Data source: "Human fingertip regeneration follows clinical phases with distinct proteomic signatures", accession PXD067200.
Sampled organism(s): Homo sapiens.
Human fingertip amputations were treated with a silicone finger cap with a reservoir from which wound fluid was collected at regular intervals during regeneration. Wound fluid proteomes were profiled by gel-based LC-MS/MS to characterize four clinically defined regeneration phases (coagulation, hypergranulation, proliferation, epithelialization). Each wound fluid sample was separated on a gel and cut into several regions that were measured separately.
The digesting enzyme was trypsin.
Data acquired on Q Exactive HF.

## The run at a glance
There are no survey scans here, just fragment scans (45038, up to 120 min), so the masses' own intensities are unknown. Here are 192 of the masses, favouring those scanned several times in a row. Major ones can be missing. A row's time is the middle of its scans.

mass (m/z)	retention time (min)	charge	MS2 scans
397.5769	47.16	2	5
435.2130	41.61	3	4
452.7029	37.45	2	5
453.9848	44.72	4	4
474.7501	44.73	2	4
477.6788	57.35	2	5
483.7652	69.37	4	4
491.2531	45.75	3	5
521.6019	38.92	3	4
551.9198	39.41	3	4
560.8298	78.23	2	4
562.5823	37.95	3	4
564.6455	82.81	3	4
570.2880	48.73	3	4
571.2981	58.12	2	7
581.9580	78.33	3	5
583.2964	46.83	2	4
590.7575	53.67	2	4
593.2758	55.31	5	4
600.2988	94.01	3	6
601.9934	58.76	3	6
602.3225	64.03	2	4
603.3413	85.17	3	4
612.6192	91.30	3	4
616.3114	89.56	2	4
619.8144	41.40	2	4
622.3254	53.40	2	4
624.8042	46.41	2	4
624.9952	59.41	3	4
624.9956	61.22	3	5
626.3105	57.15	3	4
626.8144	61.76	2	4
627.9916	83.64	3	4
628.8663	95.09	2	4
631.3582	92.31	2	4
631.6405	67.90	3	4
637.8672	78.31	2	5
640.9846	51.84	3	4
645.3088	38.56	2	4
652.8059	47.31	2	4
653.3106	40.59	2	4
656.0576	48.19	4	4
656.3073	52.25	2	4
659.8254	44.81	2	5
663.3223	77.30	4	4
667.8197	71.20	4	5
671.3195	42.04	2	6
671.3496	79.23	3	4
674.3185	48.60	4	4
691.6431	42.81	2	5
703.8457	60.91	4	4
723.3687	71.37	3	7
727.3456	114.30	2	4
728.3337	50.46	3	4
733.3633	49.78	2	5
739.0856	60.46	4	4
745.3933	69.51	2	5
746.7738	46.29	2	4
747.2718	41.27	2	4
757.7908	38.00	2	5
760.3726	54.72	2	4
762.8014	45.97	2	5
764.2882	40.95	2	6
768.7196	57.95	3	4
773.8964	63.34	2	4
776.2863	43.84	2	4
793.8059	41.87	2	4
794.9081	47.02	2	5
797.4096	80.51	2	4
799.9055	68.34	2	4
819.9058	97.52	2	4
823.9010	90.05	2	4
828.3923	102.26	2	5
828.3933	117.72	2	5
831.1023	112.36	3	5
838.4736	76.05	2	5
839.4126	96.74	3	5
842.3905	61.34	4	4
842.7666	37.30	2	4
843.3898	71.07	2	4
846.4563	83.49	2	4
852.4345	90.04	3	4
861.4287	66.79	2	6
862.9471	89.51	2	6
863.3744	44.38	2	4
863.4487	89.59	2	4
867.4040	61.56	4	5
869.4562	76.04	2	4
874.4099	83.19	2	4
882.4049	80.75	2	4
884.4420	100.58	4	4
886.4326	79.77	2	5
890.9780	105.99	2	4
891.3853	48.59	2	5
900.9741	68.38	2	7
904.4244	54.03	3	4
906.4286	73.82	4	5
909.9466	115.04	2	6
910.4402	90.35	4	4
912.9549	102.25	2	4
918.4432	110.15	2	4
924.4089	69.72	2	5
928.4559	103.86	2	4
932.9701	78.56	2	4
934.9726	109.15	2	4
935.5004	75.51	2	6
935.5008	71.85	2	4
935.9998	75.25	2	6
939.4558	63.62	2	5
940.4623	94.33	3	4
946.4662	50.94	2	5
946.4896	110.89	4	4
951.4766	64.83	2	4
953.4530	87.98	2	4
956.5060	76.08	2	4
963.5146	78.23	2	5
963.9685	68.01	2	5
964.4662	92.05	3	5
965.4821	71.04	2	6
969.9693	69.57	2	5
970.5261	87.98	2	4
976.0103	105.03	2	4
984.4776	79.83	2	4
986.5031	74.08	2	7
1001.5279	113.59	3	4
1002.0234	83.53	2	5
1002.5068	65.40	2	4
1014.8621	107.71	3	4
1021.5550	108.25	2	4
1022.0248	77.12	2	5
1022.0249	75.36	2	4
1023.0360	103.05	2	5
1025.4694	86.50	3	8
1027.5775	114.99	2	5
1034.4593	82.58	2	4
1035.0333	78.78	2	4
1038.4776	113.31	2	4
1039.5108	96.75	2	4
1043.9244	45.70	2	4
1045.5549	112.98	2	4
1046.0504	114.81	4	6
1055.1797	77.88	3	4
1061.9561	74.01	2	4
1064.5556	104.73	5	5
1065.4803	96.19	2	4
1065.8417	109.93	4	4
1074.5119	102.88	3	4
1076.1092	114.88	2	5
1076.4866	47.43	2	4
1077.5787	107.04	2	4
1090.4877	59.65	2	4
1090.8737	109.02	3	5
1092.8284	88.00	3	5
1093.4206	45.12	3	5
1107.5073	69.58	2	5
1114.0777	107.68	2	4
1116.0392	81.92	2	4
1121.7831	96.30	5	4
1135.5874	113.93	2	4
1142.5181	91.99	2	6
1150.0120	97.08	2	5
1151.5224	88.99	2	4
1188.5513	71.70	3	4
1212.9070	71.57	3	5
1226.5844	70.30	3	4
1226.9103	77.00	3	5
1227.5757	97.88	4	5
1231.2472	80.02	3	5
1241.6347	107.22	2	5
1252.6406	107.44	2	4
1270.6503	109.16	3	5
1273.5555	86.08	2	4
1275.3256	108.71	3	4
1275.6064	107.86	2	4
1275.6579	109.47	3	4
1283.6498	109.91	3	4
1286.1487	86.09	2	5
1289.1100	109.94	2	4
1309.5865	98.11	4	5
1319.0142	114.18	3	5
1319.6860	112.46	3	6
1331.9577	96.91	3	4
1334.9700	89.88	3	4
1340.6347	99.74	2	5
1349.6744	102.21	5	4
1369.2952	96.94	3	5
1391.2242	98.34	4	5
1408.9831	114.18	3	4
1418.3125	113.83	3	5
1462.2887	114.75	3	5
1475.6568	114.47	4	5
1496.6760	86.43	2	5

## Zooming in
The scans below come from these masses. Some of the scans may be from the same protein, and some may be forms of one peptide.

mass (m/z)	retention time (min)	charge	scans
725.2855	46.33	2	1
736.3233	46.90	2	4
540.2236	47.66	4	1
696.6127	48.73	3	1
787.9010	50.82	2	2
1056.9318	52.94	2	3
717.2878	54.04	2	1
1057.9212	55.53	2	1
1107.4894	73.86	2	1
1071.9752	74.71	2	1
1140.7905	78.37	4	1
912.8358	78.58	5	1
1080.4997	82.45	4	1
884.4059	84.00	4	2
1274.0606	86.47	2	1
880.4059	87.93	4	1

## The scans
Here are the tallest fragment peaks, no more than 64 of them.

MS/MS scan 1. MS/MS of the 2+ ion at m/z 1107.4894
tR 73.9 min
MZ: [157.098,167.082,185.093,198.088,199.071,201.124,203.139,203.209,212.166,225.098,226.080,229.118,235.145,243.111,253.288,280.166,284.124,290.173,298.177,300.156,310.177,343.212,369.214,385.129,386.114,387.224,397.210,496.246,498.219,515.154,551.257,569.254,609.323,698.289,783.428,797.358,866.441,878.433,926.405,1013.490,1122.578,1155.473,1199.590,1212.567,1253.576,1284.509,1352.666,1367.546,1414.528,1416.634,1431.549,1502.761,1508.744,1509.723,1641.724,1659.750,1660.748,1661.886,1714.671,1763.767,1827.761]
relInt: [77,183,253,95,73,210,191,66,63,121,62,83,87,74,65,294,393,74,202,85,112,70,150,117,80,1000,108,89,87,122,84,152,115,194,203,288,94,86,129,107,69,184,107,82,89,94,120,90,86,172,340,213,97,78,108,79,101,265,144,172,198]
Matched peaks:
203.139  y2 +LA
290.173  y3 +S
387.224  y4 +P
783.428  y8
225.098  b2 +SH
385.129  b3 +C[Carbamidomethyl]
498.219  b4 +I
569.254  b5 +A
698.289  b6 +E
797.358  b7 +V
926.405  b8 +E
1155.473  b10 +ND
1284.509  b11 +E
1431.549  b12 +M[Oxidation]
1714.671  b15 +PAD
1827.761  b16 +L
369.214  y4-H2O
1367.546  b12-CH4SO
1414.528  b12-NH3
1763.767  b16-CH4SO
157.098  PS-CO internal
167.082  PS-H2O internal
185.093  PS internal
201.124  SL internal
229.118  EV internal
280.166  LPS-H2O internal
284.124  PAD internal
298.177  LPS internal
300.156  AEV internal
397.210  PADL internal
Proposed sequence: SHC[Carbamidomethyl]IAEVENDEM[Oxidation]PADLPSLA
Probability: 0.99
Also possible: none

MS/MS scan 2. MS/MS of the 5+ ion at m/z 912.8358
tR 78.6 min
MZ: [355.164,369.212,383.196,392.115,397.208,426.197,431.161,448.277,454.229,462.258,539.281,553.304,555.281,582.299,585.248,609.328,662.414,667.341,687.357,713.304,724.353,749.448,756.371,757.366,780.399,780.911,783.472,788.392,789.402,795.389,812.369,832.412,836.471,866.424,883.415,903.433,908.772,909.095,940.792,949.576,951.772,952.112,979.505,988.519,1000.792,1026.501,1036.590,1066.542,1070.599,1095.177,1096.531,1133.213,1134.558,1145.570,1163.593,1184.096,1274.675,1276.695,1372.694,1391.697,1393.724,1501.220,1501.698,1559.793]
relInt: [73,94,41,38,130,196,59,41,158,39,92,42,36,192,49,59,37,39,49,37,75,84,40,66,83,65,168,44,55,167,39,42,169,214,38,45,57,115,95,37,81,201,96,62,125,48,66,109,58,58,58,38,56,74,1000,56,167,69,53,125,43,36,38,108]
Matched peaks:
462.258  y4
609.328  y5 +F
724.353  y6 +D
795.389  y7 +A
866.424  y8 +A
979.505  y9 +L
1066.542  y10 +S
1163.593  y11 +P
582.299  y11 2+
1276.695  y12 +L
1391.697  y13 +D
1559.793  y15 +PA
780.399  y15 2+
553.304  b13 3+
1134.558  b18 2+
1184.096  b19 2+ +V
909.095  b22 3+ +END
952.112  b23 3+ +E
1501.220  b24 2+ +M[Oxidation]
1133.213  b28 3+
1145.570  y11-H2O
687.357  y13-H2O 2+
369.212  PSLA internal
397.208  PADL internal
431.161  M[Oxidation]PAD internal
555.281  PSLAAD internal
Proposed sequence: LKEC[Carbamidomethyl]C[Carbamidomethyl]EKPLLEK[Trimethyl]SHC[Carbamidomethyl]IAEVENDEM[Oxidation]PADLPSLAADFVESK
Probability: 0.10
Also possible: LKEC[Carbamidomethyl]C[Carbamidomethyl]EK[Trimethyl]PLLEKSHC[Carbamidomethyl]IAEVENDEM[Oxidation]PADLPSLAADFVESK - 0.10; LK[Trimethyl]EC[Carbamidomethyl]C[Carbamidomethyl]EKPLLEKSHC[Carbamidomethyl]IAEVENDEM[Oxidation]PADLPSLAADFVESK - 0.10

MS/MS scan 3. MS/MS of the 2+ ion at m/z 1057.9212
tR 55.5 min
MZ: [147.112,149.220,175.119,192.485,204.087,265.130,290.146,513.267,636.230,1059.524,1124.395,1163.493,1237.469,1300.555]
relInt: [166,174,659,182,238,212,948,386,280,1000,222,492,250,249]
Matched peaks:
175.119  y1 +R
290.146  y2 +D
636.230  y5 +C[Carbamidomethyl]AD
1163.493  y10
1300.555  y11 +H
265.130  b2 +[Formyl]-VH
1124.395  b9
1237.469  b10 +L
Proposed sequence: [Formyl]-VHTEC[Carbamidomethyl]C[Carbamidomethyl]HGDLLEC[Carbamidomethyl]ADDR
Probability: 0.80
Also possible: none

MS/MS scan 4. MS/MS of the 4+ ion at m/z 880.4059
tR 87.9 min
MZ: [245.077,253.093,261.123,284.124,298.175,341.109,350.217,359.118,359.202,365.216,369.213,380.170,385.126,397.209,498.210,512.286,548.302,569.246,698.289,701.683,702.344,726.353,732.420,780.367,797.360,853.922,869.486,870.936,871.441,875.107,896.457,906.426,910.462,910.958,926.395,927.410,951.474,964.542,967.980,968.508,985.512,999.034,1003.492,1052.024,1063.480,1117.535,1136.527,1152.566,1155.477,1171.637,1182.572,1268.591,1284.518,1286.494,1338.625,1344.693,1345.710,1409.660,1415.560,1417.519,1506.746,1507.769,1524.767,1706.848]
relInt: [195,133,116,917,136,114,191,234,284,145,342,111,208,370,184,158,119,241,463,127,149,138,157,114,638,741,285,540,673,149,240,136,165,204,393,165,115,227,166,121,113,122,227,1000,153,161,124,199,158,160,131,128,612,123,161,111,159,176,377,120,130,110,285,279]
Matched peaks:
261.123  y4 2+
1268.591  y10
910.958  y16 2+
1182.572  y21 2+
385.126  b3 +SHC[Carbamidomethyl]
498.210  b4 +I
569.246  b5 +A
698.289  b6 +E
797.360  b7 +V
926.395  b8 +E
1155.477  b10 +ND
1284.518  b11 +E
1415.560  b12 +M
1136.527  y9-NH3
284.124  PAD internal
298.175  LPS internal
341.109  END-H2O internal
359.118  END internal
369.213  PSLA internal
397.209  PADL internal
Proposed sequence: SHC[Carbamidomethyl]IAEVENDEMPADLPSLAADFVESK[Acetyl]DVC[Carbamidomethyl]K
Probability: 0.30
Also possible: none

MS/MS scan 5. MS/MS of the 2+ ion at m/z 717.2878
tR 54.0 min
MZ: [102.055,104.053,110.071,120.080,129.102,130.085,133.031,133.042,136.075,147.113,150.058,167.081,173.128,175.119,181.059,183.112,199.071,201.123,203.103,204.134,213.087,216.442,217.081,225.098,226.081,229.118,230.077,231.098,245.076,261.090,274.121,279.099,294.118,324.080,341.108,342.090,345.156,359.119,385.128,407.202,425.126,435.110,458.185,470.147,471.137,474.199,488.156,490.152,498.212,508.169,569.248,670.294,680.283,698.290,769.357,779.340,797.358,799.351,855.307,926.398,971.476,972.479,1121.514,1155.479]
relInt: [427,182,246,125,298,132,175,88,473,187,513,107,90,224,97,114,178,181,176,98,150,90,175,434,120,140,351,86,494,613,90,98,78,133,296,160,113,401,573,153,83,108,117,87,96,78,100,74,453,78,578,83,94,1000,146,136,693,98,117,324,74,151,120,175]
Relative to scan 1, this peptide measures about 780.40 Da lighter. The peaks in common include scan 1's b2, b3, b4, b5, b6, b7, b8 and b10.
Matched peaks:
150.058  y1 +M
279.099  y2 +E
508.169  y4 +ND
225.098  b2 +SH
385.128  b3 +C[Carbamidomethyl]
498.212  b4 +I
569.248  b5 +A
698.290  b6 +E
797.358  b7 +V
926.398  b8 +E
1155.479  b10 +ND
261.090  y2-H2O
680.283  b6-H2O
670.294  a6
201.123  EV-CO internal
217.081  DE-CO internal
229.118  EV internal
230.077  ND internal
245.076  DE internal
274.121  C[Carbamidomethyl]I internal
341.108  END-H2O internal
345.156  C[Carbamidomethyl]IA internal
359.119  END internal
458.185  VEND internal
474.199  C[Carbamidomethyl]IAE internal
102.055  imm. E
104.053  imm. M
110.071  imm. H
133.042  imm. C(cam)
Proposed sequence: SHC[Carbamidomethyl]IAEVENDEM
Probability: 0.99
Also possible: none

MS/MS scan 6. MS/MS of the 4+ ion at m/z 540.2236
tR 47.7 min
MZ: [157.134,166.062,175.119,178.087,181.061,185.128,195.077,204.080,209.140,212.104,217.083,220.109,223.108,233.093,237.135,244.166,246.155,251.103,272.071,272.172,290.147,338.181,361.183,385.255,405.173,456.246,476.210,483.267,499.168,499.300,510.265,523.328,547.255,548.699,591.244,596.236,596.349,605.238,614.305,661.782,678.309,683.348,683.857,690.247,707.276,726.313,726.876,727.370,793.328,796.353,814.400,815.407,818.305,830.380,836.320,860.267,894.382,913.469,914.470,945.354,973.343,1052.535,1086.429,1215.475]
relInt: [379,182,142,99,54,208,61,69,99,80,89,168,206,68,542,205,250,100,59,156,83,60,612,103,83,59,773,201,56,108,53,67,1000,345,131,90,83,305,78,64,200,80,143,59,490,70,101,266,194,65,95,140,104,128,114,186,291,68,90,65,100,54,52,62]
Matched peaks:
246.155  y2 +RA
361.183  y3 +D
476.210  y4 +D
707.276  y6 +C[Carbamidomethyl]A
836.320  y7 +E
237.135  b2 +VH
338.181  b3 +T
548.699  b9 2+
605.238  b10 2+ +L
661.782  b11 2+ +L
690.247  y6-NH3
818.305  y7-H2O
596.236  b10-H2O 2+
209.140  a2
Proposed sequence: VHTEC[Carbamidomethyl]C[Carbamidomethyl]HGDLLEC[Carbamidomethyl]ADDRA
Probability: 0.99
Also possible: none

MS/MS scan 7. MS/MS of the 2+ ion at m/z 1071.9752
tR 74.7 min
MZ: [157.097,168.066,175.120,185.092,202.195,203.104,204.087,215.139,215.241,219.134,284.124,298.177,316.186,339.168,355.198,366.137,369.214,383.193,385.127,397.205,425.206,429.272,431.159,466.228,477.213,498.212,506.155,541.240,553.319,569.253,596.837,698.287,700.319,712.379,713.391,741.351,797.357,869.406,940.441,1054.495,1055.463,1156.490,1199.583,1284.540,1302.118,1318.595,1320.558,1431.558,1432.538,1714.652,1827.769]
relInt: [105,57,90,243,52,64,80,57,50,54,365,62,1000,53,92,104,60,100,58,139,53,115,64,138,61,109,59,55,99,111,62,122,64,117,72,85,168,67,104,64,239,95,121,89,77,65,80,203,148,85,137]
Against scan 1, this peptide measures about 71.03 Da lighter. Recurring here: that scan's b3, b4, b5, b6, b7, b12, b15 and b16.
Matched peaks:
219.134  y2 +SL
316.186  y3 +P
429.272  y4 +L
712.379  y7 +PAD
385.127  b3 +SHC[Carbamidomethyl]
498.212  b4 +I
569.253  b5 +A
698.287  b6 +E
797.357  b7 +V
1284.540  b11
1431.558  b12 +M[Oxidation]
1714.652  b15 +PAD
1827.769  b16 +L
298.177  y3-H2O
157.097  PS-CO internal
185.092  PS internal
284.124  PAD internal
397.205  PADL internal
431.159  M[Oxidation]PAD internal
506.155  NDEM[Oxidation] internal
Proposed sequence: SHC[Carbamidomethyl]IAEVENDEM[Oxidation]PADLPSL
Probability: 0.99
Also possible: none

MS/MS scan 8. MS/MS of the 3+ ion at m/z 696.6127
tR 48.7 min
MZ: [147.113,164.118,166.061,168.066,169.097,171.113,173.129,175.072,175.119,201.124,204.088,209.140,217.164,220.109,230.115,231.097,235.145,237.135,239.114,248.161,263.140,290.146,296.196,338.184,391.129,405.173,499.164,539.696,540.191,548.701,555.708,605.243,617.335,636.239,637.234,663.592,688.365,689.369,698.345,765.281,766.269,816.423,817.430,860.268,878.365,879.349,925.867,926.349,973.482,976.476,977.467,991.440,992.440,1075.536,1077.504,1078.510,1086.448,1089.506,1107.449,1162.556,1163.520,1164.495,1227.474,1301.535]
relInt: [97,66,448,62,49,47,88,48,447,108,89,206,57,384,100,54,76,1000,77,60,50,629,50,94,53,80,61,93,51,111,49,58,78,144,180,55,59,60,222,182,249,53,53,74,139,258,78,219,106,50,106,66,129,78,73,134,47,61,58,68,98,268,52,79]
Matched peaks: none
Proposed sequence: none found

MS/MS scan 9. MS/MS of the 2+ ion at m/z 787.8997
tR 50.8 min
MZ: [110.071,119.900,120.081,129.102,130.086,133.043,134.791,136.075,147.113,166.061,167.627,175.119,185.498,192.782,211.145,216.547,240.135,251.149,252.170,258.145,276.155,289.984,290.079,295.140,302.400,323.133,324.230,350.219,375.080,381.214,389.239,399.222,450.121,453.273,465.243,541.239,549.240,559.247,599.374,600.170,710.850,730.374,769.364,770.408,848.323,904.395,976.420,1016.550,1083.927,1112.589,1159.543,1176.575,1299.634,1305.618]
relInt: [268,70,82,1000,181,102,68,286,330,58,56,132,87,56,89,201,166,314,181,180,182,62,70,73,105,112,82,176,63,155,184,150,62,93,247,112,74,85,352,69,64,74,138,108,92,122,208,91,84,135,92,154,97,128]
Matched peaks:
147.113  y1 +K
276.155  y2 +E
389.239  y3 +L
599.374  y5 +PL
1016.550  y8 +C[Carbamidomethyl]EK
1176.575  y9 +C[Carbamidomethyl]
1305.618  y10 +E
399.222  b3 +[Formyl]-LKE
559.247  b4 +C[Carbamidomethyl]
848.323  b6 +C[Carbamidomethyl]E
976.420  b7 +K
1299.634  b10 +PLL
129.102  y1-H2O
130.086  y1-NH3
258.145  y2-H2O
1159.543  y9-NH3
252.170  b2-H2O
381.214  b3-H2O
541.239  b4-H2O
324.230  PLL internal
453.273  PLLE internal
133.043  imm. C(cam)
Proposed sequence: [Formyl]-LKEC[Carbamidomethyl]C[Carbamidomethyl]EKPLLEK
Probability: 0.90
Also possible: none

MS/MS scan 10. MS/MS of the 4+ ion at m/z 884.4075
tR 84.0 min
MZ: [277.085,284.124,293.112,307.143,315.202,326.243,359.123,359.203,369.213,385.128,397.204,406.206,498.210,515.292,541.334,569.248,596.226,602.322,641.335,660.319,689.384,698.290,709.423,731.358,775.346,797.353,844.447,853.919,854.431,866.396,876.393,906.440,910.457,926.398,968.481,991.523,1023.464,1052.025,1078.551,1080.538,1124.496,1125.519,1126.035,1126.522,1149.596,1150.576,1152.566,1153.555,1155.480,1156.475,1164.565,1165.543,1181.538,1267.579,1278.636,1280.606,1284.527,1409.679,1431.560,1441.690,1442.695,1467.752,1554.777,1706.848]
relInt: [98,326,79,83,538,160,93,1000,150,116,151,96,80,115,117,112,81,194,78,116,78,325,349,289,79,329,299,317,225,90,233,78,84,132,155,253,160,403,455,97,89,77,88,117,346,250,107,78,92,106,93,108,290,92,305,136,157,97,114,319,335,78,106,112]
Matched peaks:
307.143  y2 +C[Carbamidomethyl]K
406.206  y3 +V
854.431  y15 2+
968.481  y17 2+ +DL
1126.035  y20 2+ +M[Oxidation]PA
385.128  b3 +SHC[Carbamidomethyl]
498.210  b4 +I
569.248  b5 +A
698.290  b6 +E
797.353  b7 +V
926.398  b8 +E
1155.480  b10 +ND
1284.527  b11 +E
1431.560  b12 +M[Oxidation]
1156.475  b10 isotope
Proposed sequence: SHC[Carbamidomethyl]IAEVENDEM[Oxidation]PADLPSLAADFVESK[Trimethyl]DVC[Carbamidomethyl]K
Probability: 0.30
Also possible: none

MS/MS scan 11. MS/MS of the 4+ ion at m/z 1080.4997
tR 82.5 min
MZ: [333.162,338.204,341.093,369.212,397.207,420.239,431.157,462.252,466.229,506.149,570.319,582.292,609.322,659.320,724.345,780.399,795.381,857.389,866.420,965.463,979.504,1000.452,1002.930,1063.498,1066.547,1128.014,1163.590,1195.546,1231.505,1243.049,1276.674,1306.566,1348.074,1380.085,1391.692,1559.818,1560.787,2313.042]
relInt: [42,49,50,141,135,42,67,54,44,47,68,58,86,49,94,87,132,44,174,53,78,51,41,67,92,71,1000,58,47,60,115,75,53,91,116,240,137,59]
Matched peaks:
462.252  y4
609.322  y5 +F
724.345  y6 +D
795.381  y7 +A
866.420  y8 +A
979.504  y9 +L
1066.547  y10 +S
1163.590  y11 +P
582.292  y11 2+
1276.674  y12 +L
1391.692  y13 +D
780.399  y15 2+ +PA
857.389  b13 2+
1063.498  b17 2+
1128.014  b18 2+ +E
369.212  PSLA internal
397.207  PADL internal
431.157  M[Oxidation]PAD internal
506.149  NDEM[Oxidation] internal
Proposed sequence: EC[Carbamidomethyl]C[Carbamidomethyl]EK[Trimethyl]PLLEKSHC[Carbamidomethyl]IAEVENDEM[Oxidation]PADLPSLAADFVESK
Probability: 0.20
Also possible: EC[Carbamidomethyl]C[Carbamidomethyl]EKPLLEK[Trimethyl]SHC[Carbamidomethyl]IAEVENDEM[Oxidation]PADLPSLAADFVESK - 0.15

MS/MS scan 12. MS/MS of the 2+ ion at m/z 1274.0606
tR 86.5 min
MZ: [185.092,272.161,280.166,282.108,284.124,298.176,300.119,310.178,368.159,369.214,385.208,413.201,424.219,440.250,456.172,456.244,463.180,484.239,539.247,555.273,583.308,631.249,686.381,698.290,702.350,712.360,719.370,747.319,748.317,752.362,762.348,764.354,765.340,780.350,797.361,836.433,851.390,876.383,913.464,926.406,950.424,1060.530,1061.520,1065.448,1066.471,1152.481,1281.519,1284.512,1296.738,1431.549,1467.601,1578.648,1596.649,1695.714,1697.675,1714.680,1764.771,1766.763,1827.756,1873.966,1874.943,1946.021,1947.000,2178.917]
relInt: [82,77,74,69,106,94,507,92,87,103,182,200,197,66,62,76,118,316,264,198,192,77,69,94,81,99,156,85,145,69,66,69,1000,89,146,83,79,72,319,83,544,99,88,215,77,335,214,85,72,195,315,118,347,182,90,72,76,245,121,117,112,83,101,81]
Against scan 1, the neutral mass is about 333.14 Da heavier. Recurring here: scan 1's b6, b7, b8, b11, b12, b15 and b16.
Matched peaks:
698.290  b6
797.361  b7 +V
926.406  b8 +E
1284.512  b11 +NDE
1431.549  b12 +M[Oxidation]
1714.680  b15 +PAD
1827.756  b16 +L
702.350  y7-H2O
2178.917  b20-NH3
Proposed sequence: SHC[Carbamidomethyl]IAEVENDEM[Oxidation]PADLPSLAADF
Probability: 0.85
Also possible: none

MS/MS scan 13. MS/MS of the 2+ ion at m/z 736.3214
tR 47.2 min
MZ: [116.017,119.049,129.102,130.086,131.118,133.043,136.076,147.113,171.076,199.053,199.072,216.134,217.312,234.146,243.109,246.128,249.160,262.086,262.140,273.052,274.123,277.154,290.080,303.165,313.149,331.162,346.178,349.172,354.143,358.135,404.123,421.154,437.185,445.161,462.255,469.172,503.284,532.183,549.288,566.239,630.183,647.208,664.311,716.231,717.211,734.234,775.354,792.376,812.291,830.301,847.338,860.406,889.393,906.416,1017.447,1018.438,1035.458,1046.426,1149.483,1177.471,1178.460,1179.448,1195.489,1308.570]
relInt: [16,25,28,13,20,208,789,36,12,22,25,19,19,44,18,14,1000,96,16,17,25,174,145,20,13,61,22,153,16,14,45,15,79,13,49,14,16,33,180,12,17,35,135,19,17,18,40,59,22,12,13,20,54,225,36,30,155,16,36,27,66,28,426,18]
Matched peaks:
147.113  y1 +K
234.146  y2 +S
349.172  y3 +S[Formyl]
462.255  y4 +I
549.288  y5 +S
664.311  y6 +D
792.376  y7 +Q
906.416  y8 +N
1035.458  y9 +E
1195.489  y10 +C[Carbamidomethyl]
1308.570  y11 +I
277.154  b2 +YI
437.185  b3 +C[Carbamidomethyl]
129.102  y1-H2O
130.086  y1-NH3
216.134  y2-H2O
331.162  y3-H2O
889.393  y8-NH3
1017.447  y9-H2O
1018.438  y9-NH3
1177.471  y10-H2O
1178.460  y10-NH3
249.160  a2
243.109  NQ internal
246.128  IC[Carbamidomethyl]-CO internal
262.086  C[Carbamidomethyl]E-CO internal
274.123  IC[Carbamidomethyl] internal
290.080  C[Carbamidomethyl]E internal
358.135  NQD internal
404.123  C[Carbamidomethyl]EN internal
532.183  C[Carbamidomethyl]ENQ internal
133.043  imm. C(cam)
136.076  imm. Y
Proposed sequence: YIC[Carbamidomethyl]ENQDSIS[Formyl]SK
Probability: 0.85
Also possible: YIC[Carbamidomethyl]ENQDSISS[Formyl]K - 0.05

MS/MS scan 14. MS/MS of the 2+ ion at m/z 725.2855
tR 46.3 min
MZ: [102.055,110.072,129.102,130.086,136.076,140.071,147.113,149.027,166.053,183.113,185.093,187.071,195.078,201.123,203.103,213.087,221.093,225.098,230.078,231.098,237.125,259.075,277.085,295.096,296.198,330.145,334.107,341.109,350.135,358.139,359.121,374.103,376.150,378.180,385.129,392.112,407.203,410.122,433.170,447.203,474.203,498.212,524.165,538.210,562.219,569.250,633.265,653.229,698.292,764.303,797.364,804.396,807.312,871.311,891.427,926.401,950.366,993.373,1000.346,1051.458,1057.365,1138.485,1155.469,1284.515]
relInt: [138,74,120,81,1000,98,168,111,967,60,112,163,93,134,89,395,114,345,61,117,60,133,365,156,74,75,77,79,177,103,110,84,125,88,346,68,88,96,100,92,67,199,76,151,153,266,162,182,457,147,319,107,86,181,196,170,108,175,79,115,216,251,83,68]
Against scan 5, this peptide measures about 16.00 Da heavier. Shared peaks include that scan's b2, b3, b4, b5, b6, b7, b8 and b10. Moved by the same mass: that scan's y1 to 166.053, y2 to 295.096, y4 to 524.165.
Matched peaks:
166.053  y1 +M[Oxidation]
295.096  y2 +E
410.122  y3 +D
524.165  y4 +N
225.098  b2 +SH
385.129  b3 +C[Carbamidomethyl]
498.212  b4 +I
569.250  b5 +A
698.292  b6 +E
797.364  b7 +V
926.401  b8 +E
1155.469  b10 +ND
1284.515  b11 +E
231.098  y2-CH4SO
277.085  y2-H2O
392.112  y3-H2O
341.109  END-H2O internal
359.121  END internal
474.203  C[Carbamidomethyl]IAE internal
102.055  imm. E
110.072  imm. H
Proposed sequence: SHC[Carbamidomethyl]IAEVENDEM[Oxidation]
Probability: 0.99
Also possible: none

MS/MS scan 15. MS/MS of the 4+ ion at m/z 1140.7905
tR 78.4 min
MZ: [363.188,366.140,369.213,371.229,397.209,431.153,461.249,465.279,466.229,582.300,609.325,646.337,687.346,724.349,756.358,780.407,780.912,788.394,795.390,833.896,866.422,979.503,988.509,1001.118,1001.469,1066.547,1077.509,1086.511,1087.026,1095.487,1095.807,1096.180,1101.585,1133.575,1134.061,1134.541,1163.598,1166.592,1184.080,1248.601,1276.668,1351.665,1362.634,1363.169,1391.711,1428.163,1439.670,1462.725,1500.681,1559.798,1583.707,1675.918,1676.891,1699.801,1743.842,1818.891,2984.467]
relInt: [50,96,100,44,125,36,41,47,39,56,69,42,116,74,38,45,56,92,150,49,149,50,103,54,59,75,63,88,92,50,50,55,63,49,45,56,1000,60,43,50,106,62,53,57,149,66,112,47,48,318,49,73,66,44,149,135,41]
Matched peaks:
363.188  y3 +ESK
609.325  y5 +FV
724.349  y6 +D
795.390  y7 +A
866.422  y8 +A
979.503  y9 +L
1066.547  y10 +S
1163.598  y11 +P
582.300  y11 2+
1276.668  y12 +L
1391.711  y13 +D
1462.725  y14 +A
1559.798  y15 +P
780.407  y15 2+
371.229  b3 +LKE
1134.541  b18 2+
1184.080  b19 2+ +V
1248.601  b20 2+ +E
1001.118  b24 3+
1095.487  b27 3+ +PAD
687.346  y13-H2O 2+
369.213  PSLA internal
397.209  PADL internal
780.912  y15 2+ isotope
Proposed sequence: LKEC[Carbamidomethyl]C[Carbamidomethyl]EKPLLEK[Acetyl]SHC[Carbamidomethyl]IAEVENDEM[Oxidation]PADLPSLAADFVESK
Probability: 0.20
Also possible: LKEC[Carbamidomethyl]C[Carbamidomethyl]EK[Acetyl]PLLEKSHC[Carbamidomethyl]IAEVENDEM[Oxidation]PADLPSLAADFVESK - 0.10

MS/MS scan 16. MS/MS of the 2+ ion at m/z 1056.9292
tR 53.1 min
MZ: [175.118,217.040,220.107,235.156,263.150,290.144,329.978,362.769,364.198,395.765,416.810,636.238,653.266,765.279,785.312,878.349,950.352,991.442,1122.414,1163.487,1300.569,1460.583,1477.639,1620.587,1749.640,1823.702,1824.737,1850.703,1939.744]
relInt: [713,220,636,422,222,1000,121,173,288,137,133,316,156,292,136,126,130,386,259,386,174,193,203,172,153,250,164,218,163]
Matched peaks:
175.118  y1 +R
290.144  y2 +D
636.238  y5 +C[Carbamidomethyl]AD
765.279  y6 +E
991.442  y8 +LL
1163.487  y10 +GD
1300.569  y11 +H
1460.583  y12 +C[Carbamidomethyl]
1749.640  y14 +EC[Carbamidomethyl]
1850.703  y15 +T
263.150  b2 +[Delta:H(2)C(2)]-VH
364.198  b3 +T
653.266  b5 +EC[Carbamidomethyl]
950.352  b7 +C[Carbamidomethyl]H
1122.414  b9 +GD
1477.639  b12 +LLE
1823.702  b15 +C[Carbamidomethyl]AD
235.156  a2
Proposed sequence: [Delta:H(2)C(2)]-VHTEC[Carbamidomethyl]C[Carbamidomethyl]HGDLLEC[Carbamidomethyl]ADDR
Probability: 0.90
Also possible: none

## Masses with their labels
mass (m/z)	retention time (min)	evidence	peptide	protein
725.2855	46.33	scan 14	SHC[Carbamidomethyl]IAEVENDEM[Oxidation]	ALB
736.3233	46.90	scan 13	YIC[Carbamidomethyl]ENQDSIS[Formyl]SK (site uncertain)	ALB
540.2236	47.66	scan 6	VHTEC[Carbamidomethyl]C[Carbamidomethyl]HGDLLEC[Carbamidomethyl]ADDRA	ALB
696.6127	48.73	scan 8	unknown	-
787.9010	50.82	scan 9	[Formyl]-LKEC[Carbamidomethyl]C[Carbamidomethyl]EKPLLEK	ALB
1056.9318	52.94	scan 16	[Delta:H(2)C(2)]-VHTEC[Carbamidomethyl]C[Carbamidomethyl]HGDLLEC[Carbamidomethyl]ADDR	ALB
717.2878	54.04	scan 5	SHC[Carbamidomethyl]IAEVENDEM	ALB
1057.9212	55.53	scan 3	[Formyl]-VHTEC[Carbamidomethyl]C[Carbamidomethyl]HGDLLEC[Carbamidomethyl]ADDR (uncertain)	ALB, if the peptide is right
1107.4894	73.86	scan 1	SHC[Carbamidomethyl]IAEVENDEM[Oxidation]PADLPSLA	ALB
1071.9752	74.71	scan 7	SHC[Carbamidomethyl]IAEVENDEM[Oxidation]PADLPSL	ALB
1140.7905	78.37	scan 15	LKEC[Carbamidomethyl]C[Carbamidomethyl]EKPLLEK[Acetyl]SHC[Carbamidomethyl]IAEVENDEM[Oxidation]PADLPSLAADFVESK (only a guess)	ALB, if the peptide is right
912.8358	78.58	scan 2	LKEC[Carbamidomethyl]C[Carbamidomethyl]EKPLLEK[Trimethyl]SHC[Carbamidomethyl]IAEVENDEM[Oxidation]PADLPSLAADFVESK (only a guess)	ALB, if the peptide is right
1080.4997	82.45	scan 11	EC[Carbamidomethyl]C[Carbamidomethyl]EK[Trimethyl]PLLEKSHC[Carbamidomethyl]IAEVENDEM[Oxidation]PADLPSLAADFVESK (only a guess)	ALB, if the peptide is right
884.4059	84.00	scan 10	SHC[Carbamidomethyl]IAEVENDEM[Oxidation]PADLPSLAADFVESK[Trimethyl]DVC[Carbamidomethyl]K (only a guess)	ALB, if the peptide is right
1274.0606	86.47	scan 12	SHC[Carbamidomethyl]IAEVENDEM[Oxidation]PADLPSLAADF	ALB
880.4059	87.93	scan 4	SHC[Carbamidomethyl]IAEVENDEMPADLPSLAADFVESK[Acetyl]DVC[Carbamidomethyl]K (only a guess)	ALB, if the peptide is right

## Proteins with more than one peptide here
- Scans 1, 5, 6, 7, 9, 12, 13, 14 and 16: 8 peptides of Albumin (ALB, P02768). These scans cover residues 265-282 and 287-333 of its 609 residues. Scans 2, 3, 4, 10, 11 and 15 may belong here too.